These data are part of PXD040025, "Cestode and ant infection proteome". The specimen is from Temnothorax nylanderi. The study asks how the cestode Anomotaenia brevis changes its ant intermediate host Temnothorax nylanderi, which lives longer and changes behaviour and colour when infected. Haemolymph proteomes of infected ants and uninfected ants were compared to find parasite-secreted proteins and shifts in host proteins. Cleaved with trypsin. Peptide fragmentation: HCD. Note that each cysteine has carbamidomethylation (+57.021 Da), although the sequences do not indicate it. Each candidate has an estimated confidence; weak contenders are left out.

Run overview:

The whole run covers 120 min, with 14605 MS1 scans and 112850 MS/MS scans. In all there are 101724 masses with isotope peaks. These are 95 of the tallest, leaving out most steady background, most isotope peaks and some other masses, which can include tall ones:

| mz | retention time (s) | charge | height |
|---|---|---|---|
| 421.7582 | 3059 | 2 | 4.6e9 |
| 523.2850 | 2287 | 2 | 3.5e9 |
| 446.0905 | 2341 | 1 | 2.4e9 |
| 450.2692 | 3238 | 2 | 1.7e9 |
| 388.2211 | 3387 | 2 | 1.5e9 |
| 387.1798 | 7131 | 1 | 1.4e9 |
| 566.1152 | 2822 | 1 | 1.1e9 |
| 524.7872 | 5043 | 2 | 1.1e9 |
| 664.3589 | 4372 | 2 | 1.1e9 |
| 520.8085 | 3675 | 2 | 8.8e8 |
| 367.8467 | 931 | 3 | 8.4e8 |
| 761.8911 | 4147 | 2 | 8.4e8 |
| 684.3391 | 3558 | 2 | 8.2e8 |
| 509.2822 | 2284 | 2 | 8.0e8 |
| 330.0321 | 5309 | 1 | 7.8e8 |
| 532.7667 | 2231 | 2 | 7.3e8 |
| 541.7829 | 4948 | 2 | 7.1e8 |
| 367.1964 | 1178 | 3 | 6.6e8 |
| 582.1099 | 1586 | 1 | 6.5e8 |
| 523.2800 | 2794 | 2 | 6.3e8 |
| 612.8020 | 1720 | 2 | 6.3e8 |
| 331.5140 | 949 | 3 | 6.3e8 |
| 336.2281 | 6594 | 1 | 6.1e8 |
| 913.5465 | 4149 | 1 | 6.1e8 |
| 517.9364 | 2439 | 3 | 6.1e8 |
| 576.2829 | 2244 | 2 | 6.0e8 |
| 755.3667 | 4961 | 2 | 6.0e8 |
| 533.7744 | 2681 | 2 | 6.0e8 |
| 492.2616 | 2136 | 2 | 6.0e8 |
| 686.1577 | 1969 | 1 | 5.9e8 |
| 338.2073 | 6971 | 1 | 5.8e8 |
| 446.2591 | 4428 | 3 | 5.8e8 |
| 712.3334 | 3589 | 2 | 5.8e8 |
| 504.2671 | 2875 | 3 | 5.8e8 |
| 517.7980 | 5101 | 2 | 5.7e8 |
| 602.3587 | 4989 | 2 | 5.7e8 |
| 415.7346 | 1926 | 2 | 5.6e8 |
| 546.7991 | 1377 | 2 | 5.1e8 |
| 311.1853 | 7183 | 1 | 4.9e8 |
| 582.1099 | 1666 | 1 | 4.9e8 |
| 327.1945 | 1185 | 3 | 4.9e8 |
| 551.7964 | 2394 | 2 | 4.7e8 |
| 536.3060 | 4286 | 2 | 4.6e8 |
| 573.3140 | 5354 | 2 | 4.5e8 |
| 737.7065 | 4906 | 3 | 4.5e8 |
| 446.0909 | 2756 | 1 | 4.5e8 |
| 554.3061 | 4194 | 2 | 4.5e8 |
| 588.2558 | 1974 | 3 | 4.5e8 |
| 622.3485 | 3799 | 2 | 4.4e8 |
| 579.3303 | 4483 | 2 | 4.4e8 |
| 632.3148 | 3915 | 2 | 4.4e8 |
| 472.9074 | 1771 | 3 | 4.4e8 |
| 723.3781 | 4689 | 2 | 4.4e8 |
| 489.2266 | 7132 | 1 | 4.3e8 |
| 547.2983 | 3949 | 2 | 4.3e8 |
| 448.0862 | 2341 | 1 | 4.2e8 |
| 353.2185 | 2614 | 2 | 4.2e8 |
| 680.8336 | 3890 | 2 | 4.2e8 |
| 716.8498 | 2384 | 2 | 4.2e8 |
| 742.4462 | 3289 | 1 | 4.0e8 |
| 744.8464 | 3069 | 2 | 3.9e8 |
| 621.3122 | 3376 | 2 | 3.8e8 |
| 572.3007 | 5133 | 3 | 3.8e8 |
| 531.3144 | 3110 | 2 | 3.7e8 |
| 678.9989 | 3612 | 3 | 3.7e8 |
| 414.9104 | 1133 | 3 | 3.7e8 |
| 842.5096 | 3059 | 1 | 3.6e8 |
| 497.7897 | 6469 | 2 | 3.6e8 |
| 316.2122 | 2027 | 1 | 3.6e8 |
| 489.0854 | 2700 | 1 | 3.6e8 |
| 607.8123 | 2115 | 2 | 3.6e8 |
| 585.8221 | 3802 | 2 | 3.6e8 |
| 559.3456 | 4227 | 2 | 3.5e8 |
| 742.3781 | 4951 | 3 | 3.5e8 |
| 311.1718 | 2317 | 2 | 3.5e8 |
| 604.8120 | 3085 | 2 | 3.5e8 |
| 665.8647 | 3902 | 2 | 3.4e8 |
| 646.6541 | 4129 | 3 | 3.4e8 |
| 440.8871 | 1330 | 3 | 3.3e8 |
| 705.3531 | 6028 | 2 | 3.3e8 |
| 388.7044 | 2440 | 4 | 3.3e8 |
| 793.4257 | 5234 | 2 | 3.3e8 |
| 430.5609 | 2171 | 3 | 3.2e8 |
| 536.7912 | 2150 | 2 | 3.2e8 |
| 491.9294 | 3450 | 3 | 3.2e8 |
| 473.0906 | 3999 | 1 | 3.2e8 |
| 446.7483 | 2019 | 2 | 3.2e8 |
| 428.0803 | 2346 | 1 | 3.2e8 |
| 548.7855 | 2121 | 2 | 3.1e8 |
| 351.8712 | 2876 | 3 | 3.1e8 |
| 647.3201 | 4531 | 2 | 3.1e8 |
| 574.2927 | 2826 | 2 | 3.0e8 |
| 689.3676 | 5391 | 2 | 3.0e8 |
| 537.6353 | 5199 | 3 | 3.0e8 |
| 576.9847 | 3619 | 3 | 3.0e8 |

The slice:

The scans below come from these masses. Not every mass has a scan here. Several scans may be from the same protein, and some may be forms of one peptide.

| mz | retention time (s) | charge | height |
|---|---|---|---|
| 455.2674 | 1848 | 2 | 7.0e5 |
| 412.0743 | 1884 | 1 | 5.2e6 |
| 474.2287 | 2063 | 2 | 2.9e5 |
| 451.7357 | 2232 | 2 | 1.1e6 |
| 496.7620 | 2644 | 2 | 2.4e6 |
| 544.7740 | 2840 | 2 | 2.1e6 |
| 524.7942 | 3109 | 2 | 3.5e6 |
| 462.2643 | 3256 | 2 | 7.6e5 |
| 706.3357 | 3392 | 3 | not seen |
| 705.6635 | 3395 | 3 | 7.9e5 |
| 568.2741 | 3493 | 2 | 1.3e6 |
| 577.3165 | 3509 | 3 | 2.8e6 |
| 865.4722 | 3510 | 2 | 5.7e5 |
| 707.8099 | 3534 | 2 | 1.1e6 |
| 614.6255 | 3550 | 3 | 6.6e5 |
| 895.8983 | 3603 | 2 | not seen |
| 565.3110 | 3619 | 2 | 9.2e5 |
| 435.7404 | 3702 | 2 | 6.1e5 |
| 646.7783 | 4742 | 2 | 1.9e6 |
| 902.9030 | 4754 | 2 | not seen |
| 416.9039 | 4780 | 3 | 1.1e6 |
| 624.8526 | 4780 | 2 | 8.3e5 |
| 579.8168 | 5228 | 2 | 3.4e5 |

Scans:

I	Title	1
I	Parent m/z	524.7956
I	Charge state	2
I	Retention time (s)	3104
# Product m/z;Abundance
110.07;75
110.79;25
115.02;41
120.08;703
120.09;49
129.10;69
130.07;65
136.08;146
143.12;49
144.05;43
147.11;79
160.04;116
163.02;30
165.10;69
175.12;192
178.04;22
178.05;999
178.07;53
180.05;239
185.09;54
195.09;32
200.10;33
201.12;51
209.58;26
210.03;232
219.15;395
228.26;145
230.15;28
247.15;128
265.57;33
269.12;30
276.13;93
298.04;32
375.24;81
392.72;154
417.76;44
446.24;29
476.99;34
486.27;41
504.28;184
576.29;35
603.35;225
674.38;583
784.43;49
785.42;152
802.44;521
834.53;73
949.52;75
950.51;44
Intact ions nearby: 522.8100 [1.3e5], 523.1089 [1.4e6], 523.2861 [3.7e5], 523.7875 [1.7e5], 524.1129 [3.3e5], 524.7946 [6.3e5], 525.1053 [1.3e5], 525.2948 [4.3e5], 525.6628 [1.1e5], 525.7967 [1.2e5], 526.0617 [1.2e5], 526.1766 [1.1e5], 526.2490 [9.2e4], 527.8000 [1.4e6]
Ions assigned: imm F at 120.08; y6 at 674.38; y7 at 802.44; a2 at 219.15; y5 at 603.35; y1 at 175.12; y4 at 504.28; y7-H2O^2 at 392.72; y7-NH3 at 785.42; b2 at 247.15; internal-FQ at 276.13; y3 at 375.24; y8 at 949.52; internal-TV at 201.12; y7-H2O at 784.43; y4-H2O at 486.27; internal-QA at 200.10; b4 at 446.24
Call: VFQAVETVR (99%)

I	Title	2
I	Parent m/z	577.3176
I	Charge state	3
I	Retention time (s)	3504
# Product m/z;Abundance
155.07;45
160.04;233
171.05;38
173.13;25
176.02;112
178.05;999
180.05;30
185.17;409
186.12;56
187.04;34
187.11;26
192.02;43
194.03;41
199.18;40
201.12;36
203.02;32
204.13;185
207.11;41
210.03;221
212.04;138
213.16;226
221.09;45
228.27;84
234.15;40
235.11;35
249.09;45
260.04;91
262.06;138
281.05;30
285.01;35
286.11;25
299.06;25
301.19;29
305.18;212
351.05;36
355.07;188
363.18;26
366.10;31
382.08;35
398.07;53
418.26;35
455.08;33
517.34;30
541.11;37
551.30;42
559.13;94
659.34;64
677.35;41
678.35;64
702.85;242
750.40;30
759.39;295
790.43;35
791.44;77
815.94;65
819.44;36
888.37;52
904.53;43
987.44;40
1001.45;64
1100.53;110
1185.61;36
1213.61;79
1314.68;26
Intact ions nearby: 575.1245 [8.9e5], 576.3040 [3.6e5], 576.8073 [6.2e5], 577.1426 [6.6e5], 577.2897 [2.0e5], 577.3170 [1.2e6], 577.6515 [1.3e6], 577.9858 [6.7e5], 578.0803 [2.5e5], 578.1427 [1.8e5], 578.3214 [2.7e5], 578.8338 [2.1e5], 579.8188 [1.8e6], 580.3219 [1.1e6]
Ions assigned: a2 at 185.17; y14^2 at 759.39; y13^2 at 702.85; b2 at 213.16; y3 at 305.18; y2 at 204.13; b11 at 1213.61; y15^2 at 815.94; y12^2 at 659.34; y2-H2O at 186.12; y10^2 at 551.30; a11 at 1185.61; y4-NH3^2 at 201.12; y4 at 418.26; y5 at 517.34; y2-NH3 at 187.11
Call: VLLSSESPREDVITGK (99%)

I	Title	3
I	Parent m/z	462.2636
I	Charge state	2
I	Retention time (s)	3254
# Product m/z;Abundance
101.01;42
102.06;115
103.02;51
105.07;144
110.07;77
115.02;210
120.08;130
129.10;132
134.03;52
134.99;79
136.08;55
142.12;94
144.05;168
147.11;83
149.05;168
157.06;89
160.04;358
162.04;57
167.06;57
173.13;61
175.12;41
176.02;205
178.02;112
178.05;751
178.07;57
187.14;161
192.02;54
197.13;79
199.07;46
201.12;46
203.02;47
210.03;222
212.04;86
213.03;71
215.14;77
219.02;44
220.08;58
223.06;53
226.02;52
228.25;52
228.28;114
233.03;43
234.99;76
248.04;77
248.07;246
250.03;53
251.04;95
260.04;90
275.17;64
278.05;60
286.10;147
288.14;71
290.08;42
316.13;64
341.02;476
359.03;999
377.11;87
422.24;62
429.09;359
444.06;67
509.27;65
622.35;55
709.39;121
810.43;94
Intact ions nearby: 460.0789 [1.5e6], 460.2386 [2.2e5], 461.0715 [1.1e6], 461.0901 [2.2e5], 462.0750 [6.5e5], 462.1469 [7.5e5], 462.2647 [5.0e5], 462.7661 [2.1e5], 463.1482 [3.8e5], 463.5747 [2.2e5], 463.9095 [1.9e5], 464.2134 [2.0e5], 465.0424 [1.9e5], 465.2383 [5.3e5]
Ions assigned: a2 at 187.14; y1-H2O at 129.10; imm F at 120.08; y6 at 709.39; y7 at 810.43; y1 at 147.11; b2-H2O at 197.13; b2 at 215.14; y4 at 509.27; y2 at 275.17; y3 at 422.24; y5 at 622.35
Call: LTSLSFQK (90%)

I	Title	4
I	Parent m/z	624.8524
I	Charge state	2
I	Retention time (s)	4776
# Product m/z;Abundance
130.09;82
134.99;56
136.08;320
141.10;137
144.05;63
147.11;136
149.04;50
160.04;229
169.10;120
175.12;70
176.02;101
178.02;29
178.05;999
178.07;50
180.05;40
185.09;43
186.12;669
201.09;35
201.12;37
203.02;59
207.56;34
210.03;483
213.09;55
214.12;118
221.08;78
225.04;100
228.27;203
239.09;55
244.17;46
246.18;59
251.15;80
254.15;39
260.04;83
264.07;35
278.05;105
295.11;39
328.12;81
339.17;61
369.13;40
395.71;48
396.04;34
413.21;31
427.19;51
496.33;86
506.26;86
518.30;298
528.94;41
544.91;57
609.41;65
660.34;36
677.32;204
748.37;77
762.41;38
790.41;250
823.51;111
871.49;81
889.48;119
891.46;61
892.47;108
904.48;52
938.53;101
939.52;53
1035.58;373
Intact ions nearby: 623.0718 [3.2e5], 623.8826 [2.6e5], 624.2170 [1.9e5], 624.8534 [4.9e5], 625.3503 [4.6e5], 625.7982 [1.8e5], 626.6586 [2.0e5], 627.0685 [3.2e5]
Ions assigned: a2 at 186.12; y9 at 1035.58; y9^2 at 518.30; internal-PDDVLH at 677.32; y1 at 147.11; b2 at 214.12; y7 at 823.51; y8 at 938.53; y4 at 496.33; y1-NH3 at 130.09; internal-PDD at 328.12; y5 at 609.41; y2 at 246.18; internal-VPDD at 427.19
Call: NVPDDVLHLVK (99%)

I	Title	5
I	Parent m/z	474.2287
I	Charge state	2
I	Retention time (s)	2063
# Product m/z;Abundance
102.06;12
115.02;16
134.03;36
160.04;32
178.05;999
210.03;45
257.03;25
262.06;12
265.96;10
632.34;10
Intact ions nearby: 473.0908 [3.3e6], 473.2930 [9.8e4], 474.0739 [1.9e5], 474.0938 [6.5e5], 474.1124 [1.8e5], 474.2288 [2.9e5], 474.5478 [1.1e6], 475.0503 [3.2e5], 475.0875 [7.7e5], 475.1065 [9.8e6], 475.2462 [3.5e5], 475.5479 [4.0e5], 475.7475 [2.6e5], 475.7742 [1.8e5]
Ions assigned: a1 at 102.06; y5 at 632.34
Call: EGEPTWTK (60%)

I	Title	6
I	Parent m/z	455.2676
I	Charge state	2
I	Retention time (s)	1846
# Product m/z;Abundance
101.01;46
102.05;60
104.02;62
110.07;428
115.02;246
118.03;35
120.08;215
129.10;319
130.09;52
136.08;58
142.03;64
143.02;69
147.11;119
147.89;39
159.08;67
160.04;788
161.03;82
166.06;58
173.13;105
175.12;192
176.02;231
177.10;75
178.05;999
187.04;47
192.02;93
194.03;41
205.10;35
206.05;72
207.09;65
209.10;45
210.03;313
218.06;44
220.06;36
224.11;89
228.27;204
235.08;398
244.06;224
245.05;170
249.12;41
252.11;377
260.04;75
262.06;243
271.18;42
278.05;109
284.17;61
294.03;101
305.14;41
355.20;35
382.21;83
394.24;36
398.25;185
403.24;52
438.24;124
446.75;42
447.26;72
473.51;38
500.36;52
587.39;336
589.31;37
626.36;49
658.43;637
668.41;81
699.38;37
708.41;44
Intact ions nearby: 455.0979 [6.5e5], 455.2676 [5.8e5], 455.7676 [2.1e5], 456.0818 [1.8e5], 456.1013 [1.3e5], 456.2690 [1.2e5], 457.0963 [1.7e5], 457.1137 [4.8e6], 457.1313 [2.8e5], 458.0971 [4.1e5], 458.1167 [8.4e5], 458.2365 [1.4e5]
Ions assigned: y6 at 658.43; imm H at 110.07; b2-NH3 at 235.08; b2 at 252.11; y5 at 587.39; y1 at 175.12; y7^2 at 398.25; a2 at 224.11; y4 at 500.36; prec-NH3^2 at 446.75; y2-NH3 at 271.18; b3-H2O at 305.14
Call: NHASVLLR (85%)

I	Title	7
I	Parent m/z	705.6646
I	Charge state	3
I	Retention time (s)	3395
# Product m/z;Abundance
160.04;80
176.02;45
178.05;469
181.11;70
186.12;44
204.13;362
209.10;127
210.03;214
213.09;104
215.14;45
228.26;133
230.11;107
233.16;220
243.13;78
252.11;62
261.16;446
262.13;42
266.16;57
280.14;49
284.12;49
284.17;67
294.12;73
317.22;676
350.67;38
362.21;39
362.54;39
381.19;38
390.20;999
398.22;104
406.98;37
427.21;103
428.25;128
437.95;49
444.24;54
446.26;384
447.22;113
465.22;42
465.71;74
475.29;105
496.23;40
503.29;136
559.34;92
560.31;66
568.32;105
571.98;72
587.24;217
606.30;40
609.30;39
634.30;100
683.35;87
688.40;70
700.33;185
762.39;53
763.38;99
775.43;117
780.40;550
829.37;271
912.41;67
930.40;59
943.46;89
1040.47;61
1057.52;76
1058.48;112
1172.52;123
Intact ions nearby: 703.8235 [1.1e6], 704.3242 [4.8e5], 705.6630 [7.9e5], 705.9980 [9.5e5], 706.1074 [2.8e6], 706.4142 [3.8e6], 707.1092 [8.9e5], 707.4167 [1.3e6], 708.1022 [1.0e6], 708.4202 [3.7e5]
Ions assigned: y7 at 780.40; b7 at 829.37; b5 at 587.24; b6 at 700.33; b2 at 209.10; b10 at 1172.52; b9 at 1058.48; y5 at 568.32; y3 at 398.22; b4 at 427.21; internal-PDAVNH at 634.30; y7-NH3 at 763.38; y8 at 943.46; y6 at 683.35; y9 at 1057.52; b8^2 at 465.71; b5^2 at 294.12; a2 at 181.11; y2 at 284.17; b8-H2O at 912.41; b9-H2O at 1040.47; b8 at 930.40; y2-H2O at 266.16; y7-H2O at 762.39; b3 at 280.14; internal-PDA at 284.12; b3-H2O at 262.13; y3-NH3 at 381.19; b6^2 at 350.67
Call: HAAFCLETQNYPDAVNHK (99%)

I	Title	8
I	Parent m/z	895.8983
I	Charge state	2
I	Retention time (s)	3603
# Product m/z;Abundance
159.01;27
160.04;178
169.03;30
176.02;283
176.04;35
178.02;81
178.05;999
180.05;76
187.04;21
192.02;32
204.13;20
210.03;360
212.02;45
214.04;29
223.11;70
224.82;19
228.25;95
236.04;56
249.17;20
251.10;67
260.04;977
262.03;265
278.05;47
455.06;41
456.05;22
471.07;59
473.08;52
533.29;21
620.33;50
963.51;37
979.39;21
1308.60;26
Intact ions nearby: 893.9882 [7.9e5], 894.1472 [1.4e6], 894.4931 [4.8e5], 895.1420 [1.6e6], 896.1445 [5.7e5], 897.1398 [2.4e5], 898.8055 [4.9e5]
Ions assigned: a2 at 223.11; b2 at 251.10; y6 at 620.33; y9 at 963.51; y12 at 1308.60; y5 at 533.29; y2 at 204.13
Call: SYACSEETEISLTDGK via the M+1 peak (85%)

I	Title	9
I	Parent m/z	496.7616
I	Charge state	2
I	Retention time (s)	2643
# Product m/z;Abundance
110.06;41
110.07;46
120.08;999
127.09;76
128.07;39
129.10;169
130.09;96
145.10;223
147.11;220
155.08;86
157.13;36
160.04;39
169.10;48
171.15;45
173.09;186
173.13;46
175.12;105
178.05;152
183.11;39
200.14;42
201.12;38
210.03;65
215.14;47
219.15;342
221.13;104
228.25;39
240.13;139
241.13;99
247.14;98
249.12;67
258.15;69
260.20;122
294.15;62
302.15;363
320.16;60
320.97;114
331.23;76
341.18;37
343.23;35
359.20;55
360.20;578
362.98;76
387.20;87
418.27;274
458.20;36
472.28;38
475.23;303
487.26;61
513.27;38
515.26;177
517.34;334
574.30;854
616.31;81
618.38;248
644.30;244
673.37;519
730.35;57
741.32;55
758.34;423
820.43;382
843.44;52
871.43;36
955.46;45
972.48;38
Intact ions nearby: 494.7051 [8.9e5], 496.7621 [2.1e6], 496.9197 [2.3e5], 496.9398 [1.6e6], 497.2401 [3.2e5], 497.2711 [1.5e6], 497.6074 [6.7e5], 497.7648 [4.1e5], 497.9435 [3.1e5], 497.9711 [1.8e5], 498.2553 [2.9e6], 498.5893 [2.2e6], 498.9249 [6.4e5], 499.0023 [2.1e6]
Ions assigned: imm F at 120.08; y5 at 574.30; y3 at 360.20; y6 at 673.37; y7 at 820.43; b3-H2O at 302.15; internal-FV-CO at 219.15; y4 at 475.23; a2 at 145.10; b2 at 173.09; y1 at 175.12; internal-TF-CO at 221.13; internal-FV at 247.14; b2-H2O at 155.08; internal-TF at 249.12; b3 at 320.16
Call: ATFVVDGQR (99%)

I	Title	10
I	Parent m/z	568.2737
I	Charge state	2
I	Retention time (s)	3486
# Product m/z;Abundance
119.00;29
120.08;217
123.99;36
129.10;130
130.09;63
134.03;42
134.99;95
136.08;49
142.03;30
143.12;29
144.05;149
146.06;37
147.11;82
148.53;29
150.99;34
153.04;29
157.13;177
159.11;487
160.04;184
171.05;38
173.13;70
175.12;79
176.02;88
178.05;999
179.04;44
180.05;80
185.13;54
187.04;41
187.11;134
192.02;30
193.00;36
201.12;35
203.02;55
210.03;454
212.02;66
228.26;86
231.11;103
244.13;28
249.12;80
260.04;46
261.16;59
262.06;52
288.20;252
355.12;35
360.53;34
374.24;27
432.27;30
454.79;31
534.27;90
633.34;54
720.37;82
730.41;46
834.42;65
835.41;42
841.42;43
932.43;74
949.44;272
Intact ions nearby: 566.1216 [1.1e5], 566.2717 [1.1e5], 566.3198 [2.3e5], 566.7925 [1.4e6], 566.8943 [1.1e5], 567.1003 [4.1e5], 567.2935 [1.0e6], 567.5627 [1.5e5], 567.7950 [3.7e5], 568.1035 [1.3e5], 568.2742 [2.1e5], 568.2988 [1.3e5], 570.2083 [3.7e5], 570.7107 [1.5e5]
Ions assigned: a2 at 159.11; y8 at 949.44; y2 at 288.20; b2 at 187.11; y4 at 534.27; y6 at 720.37; y1 at 175.12; y8-NH3 at 932.43; y7 at 834.42; y5 at 633.34
Call: SVDNSVMDLR (99%)

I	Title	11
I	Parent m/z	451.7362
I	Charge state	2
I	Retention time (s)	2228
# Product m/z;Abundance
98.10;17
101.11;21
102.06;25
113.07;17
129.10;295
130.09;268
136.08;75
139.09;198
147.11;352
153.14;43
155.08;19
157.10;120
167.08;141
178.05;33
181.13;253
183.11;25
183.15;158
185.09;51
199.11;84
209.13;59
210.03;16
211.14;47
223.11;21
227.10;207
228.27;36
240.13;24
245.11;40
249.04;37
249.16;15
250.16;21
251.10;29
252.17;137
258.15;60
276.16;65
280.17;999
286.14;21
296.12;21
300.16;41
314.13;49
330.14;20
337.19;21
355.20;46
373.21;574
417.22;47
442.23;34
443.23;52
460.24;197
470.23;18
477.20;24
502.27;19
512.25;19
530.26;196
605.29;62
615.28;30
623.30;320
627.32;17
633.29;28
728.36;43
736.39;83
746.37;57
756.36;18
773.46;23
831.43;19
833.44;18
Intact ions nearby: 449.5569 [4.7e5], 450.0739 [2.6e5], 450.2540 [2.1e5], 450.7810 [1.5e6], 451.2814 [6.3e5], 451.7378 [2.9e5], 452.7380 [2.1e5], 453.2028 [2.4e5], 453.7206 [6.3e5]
Ions assigned: y3 at 373.21; y1 at 147.11; y1-H2O at 129.10; y1-NH3 at 130.09; b4 at 530.26; y2 at 276.16; y2-H2O at 258.15; y3-H2O at 355.20; a6 at 728.36; imm E at 102.06; imm K at 101.11; b4-H2O at 512.25; a4 at 502.27; b6 at 756.36; b5 at 627.32
Call: RCRGPEK (90%)

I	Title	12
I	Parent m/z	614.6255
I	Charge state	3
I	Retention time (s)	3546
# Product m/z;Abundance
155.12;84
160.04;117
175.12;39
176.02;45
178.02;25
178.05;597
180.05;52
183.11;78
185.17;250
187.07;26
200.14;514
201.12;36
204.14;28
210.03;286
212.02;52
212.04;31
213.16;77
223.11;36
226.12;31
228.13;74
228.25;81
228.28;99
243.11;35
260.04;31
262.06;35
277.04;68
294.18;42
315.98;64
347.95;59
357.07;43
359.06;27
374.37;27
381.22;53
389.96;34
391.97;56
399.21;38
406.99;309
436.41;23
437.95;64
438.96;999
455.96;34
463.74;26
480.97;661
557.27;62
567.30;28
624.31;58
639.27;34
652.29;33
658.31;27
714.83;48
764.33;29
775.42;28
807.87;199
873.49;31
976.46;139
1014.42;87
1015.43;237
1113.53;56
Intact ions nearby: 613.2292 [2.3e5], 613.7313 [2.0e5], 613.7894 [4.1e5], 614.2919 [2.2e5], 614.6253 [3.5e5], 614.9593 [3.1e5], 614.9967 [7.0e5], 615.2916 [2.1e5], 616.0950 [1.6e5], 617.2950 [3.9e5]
Ions assigned: a2 at 200.14; y15^2 at 807.87; y9 at 976.46; b2 at 228.13; y10^2 at 557.27; y5 at 624.31; y10 at 1113.53; y3 at 381.22; y13^2 at 714.83; y2 at 294.18; y4 at 567.30
Call: NIGEDSLHGGTHGWSFK (99%)

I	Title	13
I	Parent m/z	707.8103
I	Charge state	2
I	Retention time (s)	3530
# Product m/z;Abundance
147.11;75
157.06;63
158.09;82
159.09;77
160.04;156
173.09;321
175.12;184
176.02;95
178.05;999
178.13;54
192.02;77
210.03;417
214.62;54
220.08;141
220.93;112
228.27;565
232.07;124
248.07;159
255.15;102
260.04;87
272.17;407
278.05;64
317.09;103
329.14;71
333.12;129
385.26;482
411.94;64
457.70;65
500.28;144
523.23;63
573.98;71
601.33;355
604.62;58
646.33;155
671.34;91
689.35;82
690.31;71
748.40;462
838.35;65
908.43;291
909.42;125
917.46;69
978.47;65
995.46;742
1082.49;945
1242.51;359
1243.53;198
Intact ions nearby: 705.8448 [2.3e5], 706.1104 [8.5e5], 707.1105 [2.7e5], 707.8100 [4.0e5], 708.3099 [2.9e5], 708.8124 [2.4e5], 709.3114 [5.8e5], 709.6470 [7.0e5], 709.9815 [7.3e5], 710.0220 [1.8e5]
Ions assigned: y9 at 1082.49; y8 at 995.46; y3 at 385.26; y6 at 748.40; y2 at 272.17; y10 at 1242.51; y5 at 601.33; b2 at 173.09; y7 at 908.43; y1 at 175.12; internal-CS at 248.07; y4 at 500.28; internal-CS-CO at 220.08; b3 at 333.12; internal-AC at 232.07; y2-NH3 at 255.15; y1-NH3 at 158.09
Call: TACSSCFTDLPR (99%)

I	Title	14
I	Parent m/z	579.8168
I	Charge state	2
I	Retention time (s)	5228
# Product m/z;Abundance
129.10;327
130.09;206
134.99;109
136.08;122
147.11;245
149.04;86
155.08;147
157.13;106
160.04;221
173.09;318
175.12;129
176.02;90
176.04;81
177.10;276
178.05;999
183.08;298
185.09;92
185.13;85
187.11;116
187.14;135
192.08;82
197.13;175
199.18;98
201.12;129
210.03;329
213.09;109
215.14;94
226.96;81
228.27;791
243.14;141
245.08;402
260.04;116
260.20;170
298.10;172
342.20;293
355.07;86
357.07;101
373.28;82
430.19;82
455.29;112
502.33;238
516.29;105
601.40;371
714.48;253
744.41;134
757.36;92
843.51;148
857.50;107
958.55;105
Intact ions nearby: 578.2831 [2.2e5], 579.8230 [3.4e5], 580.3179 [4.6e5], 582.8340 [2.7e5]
Ions assigned: y5 at 601.40; y1-H2O at 129.10; a2 at 173.09; b2-H2O at 183.08; internal-EIV at 342.20; y6 at 714.48; y1 at 147.11; y4 at 502.33; y1-NH3 at 130.09; b3-H2O at 298.10; y2 at 260.20; y7 at 843.51; internal-IVEL at 455.29; y8 at 958.55; y3 at 373.28
Call: EADEIVELIK (99%)

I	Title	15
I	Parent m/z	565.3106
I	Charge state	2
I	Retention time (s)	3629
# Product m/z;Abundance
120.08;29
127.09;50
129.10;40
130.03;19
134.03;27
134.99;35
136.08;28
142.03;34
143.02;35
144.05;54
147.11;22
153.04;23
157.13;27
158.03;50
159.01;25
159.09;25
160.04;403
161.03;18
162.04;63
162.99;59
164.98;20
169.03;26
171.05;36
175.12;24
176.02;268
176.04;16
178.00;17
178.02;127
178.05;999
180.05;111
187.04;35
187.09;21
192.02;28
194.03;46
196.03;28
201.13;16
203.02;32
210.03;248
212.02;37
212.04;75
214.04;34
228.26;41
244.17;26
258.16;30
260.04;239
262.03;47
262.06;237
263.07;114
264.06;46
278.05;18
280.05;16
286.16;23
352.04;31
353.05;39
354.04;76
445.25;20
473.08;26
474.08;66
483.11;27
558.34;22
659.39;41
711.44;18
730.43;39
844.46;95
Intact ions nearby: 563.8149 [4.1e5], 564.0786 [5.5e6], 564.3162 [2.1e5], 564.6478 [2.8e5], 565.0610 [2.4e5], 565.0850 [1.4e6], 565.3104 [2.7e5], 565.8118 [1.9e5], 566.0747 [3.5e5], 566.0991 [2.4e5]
Ions assigned: y8 at 844.46; y6 at 659.39; y7 at 730.43; a2 at 258.16; imm W at 159.09; y1 at 175.12; b2 at 286.16; y5 at 558.34; y4 at 445.25
Call: VWNATIVGNR (85%)

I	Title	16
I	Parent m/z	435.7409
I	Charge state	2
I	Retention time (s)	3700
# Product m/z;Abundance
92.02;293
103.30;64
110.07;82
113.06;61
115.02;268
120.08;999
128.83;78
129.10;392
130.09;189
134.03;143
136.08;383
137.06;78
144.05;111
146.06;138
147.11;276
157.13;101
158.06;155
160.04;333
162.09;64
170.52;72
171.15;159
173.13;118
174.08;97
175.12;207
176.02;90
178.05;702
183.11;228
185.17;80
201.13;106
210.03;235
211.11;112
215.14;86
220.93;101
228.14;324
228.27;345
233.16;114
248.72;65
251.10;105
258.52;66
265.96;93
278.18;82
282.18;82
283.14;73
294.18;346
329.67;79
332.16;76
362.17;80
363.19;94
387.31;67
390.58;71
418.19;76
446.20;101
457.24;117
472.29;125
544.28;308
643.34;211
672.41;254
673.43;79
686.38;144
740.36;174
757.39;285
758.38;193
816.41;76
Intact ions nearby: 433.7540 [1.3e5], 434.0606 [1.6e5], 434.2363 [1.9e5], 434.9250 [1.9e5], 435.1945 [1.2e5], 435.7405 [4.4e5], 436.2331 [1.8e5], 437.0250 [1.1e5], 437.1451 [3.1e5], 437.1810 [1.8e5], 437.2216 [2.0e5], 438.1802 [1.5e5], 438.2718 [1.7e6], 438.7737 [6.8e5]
Ions assigned: imm F at 120.08; y1-H2O at 129.10; imm Y at 136.08; y2 at 294.18; b2 at 228.14; y4 at 544.28; y6 at 757.39; y1 at 147.11; y5 at 643.34; y1-NH3 at 130.09; y6-NH3 at 740.36; y3 at 457.24; b2-NH3 at 211.11
Call: LNVSYFK (99%)

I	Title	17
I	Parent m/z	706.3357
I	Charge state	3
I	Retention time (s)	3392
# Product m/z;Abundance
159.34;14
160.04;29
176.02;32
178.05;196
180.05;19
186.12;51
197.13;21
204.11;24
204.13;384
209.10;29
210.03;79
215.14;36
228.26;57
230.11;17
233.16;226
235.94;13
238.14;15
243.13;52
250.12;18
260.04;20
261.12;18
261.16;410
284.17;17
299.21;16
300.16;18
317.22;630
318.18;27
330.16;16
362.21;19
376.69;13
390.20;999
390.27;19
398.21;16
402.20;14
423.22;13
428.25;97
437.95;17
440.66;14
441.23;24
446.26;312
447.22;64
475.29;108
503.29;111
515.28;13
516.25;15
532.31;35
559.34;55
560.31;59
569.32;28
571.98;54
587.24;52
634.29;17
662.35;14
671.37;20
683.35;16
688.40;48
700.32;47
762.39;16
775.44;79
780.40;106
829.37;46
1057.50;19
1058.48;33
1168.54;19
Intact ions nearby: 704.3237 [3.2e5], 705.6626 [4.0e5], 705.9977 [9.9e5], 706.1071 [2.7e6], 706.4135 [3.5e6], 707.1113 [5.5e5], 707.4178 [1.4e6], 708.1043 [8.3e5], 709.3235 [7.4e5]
Ions assigned: y7 at 780.40; b5 at 587.24; b6 at 700.32; b7 at 829.37; b9 at 1058.48; b2 at 209.10; y9 at 1057.50; y10-NH3 at 1168.54; y2 at 284.17; y7-H2O at 762.39; y3 at 398.21; y6 at 683.35
Call: HAAFCLETQNYPDAVNHK via the M+2 peak (90%)

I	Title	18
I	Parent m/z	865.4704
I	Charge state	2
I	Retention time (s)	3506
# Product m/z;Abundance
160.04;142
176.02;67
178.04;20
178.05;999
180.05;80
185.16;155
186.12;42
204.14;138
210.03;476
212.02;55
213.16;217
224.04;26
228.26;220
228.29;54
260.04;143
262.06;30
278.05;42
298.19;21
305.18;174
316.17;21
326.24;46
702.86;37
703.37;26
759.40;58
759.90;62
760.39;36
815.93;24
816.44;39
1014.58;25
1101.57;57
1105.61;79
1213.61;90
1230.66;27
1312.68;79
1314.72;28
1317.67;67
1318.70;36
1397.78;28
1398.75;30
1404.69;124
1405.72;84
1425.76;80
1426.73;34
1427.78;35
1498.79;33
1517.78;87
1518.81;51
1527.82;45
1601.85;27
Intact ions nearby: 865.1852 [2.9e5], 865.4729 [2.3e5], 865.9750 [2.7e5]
Same neutral mass as scan 2, at another charge and at about the same time. Shared peaks include scan 2's b2, b11, y2, y3, y13^2, y14^2 and y15^2.
Ions assigned: b2 at 213.16; y3 at 305.18; a2 at 185.16; y2 at 204.14; y13 at 1404.69; b11 at 1213.61; y14 at 1517.78; b13 at 1425.76; b12 at 1312.68; y12 at 1317.67; y14^2 M+1 at 759.90; y14^2 at 759.40; y10 at 1101.57; b3 at 326.24; y2-H2O at 186.12; y13^2 at 702.86; y11 at 1230.66; y15^2 at 815.93
Call: VLLSSESPREDVITGK (99%)

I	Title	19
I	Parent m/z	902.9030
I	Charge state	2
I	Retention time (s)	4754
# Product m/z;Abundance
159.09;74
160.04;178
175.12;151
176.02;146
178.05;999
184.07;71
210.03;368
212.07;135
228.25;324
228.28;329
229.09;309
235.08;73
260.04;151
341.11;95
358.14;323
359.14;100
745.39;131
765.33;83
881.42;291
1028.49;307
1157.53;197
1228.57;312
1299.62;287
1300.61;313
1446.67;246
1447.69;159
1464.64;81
Ions assigned: b3 at 358.14; y11 at 1228.57; b2 at 229.09; y9 at 1028.49; y8 at 881.42; y12 at 1299.62; y13 at 1446.67; y10 at 1157.53; y1 at 175.12; b2-NH3 at 212.07; b3-NH3 at 341.11
Call: NNEFAAEFSCTSLSAR via the M+1 peak (99%)

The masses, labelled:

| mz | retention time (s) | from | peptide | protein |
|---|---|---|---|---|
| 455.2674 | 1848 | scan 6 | NHASVLLR | Uncharacterized protein LOC112463225 (A0A6J1QWI3) |
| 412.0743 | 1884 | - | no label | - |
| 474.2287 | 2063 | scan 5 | EGEPTWTK (uncertain) | Dipeptidase (A0A6J1Q591), if the peptide is right |
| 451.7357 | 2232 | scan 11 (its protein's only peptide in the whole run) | RCRGPEK | Uncharacterized protein (A0A4S2KTT1) (rests on one peptide) |
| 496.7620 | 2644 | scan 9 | ATFVVDGQR | Galactose mutarotase (A0A6J1PKT7) (or a close relative) |
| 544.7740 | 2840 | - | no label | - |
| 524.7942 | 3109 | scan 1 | VFQAVETVR | Dipeptidase (A0A6J1Q591) |
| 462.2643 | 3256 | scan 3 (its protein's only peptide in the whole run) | LTSLSFQK | Probable nuclear transport factor 2 isoform X3 (A0A6J1Q6S5) (rests on one peptide) |
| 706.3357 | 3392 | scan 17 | HAAFCLETQNYPDAVNHK via the M+2 peak | Galactose mutarotase (A0A6J1PKT7) |
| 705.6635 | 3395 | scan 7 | HAAFCLETQNYPDAVNHK | Galactose mutarotase (A0A6J1PKT7) |
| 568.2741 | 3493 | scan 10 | SVDNSVMDLR | Galactose mutarotase (A0A6J1PKT7) |
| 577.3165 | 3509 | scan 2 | VLLSSESPREDVITGK | Dipeptidase (A0A6J1Q591) |
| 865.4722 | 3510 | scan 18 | VLLSSESPREDVITGK | Dipeptidase (A0A6J1Q591) |
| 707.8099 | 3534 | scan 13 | TACSSCFTDLPR | Dipeptidase (A0A6J1Q591) |
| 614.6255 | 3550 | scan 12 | NIGEDSLHGGTHGWSFK | Galactose mutarotase (A0A6J1PKT7) |
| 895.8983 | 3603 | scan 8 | SYACSEETEISLTDGK via the M+1 peak | Uncharacterized protein LOC112463225 (A0A6J1QWI3) |
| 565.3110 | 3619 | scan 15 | VWNATIVGNR | Galactose mutarotase (A0A6J1PKT7) |
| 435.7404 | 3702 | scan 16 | LNVSYFK | Uncharacterized protein LOC112453569 (A0A6J1PKH4) |
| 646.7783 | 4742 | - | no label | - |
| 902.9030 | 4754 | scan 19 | NNEFAAEFSCTSLSAR via the M+1 peak | Uncharacterized protein LOC112463225 (A0A6J1QWI3) |
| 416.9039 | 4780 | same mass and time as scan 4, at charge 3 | NVPDDVLHLVK | Dipeptidase (A0A6J1Q591) |
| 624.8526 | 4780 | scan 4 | NVPDDVLHLVK | Dipeptidase (A0A6J1Q591) |
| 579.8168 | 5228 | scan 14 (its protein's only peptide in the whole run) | EADEIVELIK | Uncharacterized protein LOC112464217 isoform X1 (A0A6J1QW36) (rests on one peptide) |

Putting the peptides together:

- Scans 1, 2, 4, 13 and 18: 4 peptides of Dipeptidase (LOC112457336, A0A6J1Q591, Temnothorax curvispinosus). These scans cover residues 132-143, 316-326 and 425-449 of its 502 residues. Scan 5 may belong here too.
- Scans 6, 8 and 19: 3 peptides of Uncharacterized protein LOC112463225 (LOC112463225, A0A6J1QWI3, Temnothorax curvispinosus). These scans cover residues 214-237 and 248-263 of its 306 residues.
- Scans 7, 9, 10, 12, 15 and 17: 5 peptides of Galactose mutarotase (LOC112453634, A0A6J1PKT7, Temnothorax curvispinosus). These scans cover residues 129-137, 143-169, 262-271 and 354-371 of its 396 residues. 1 of the peptides could also come from a close relative.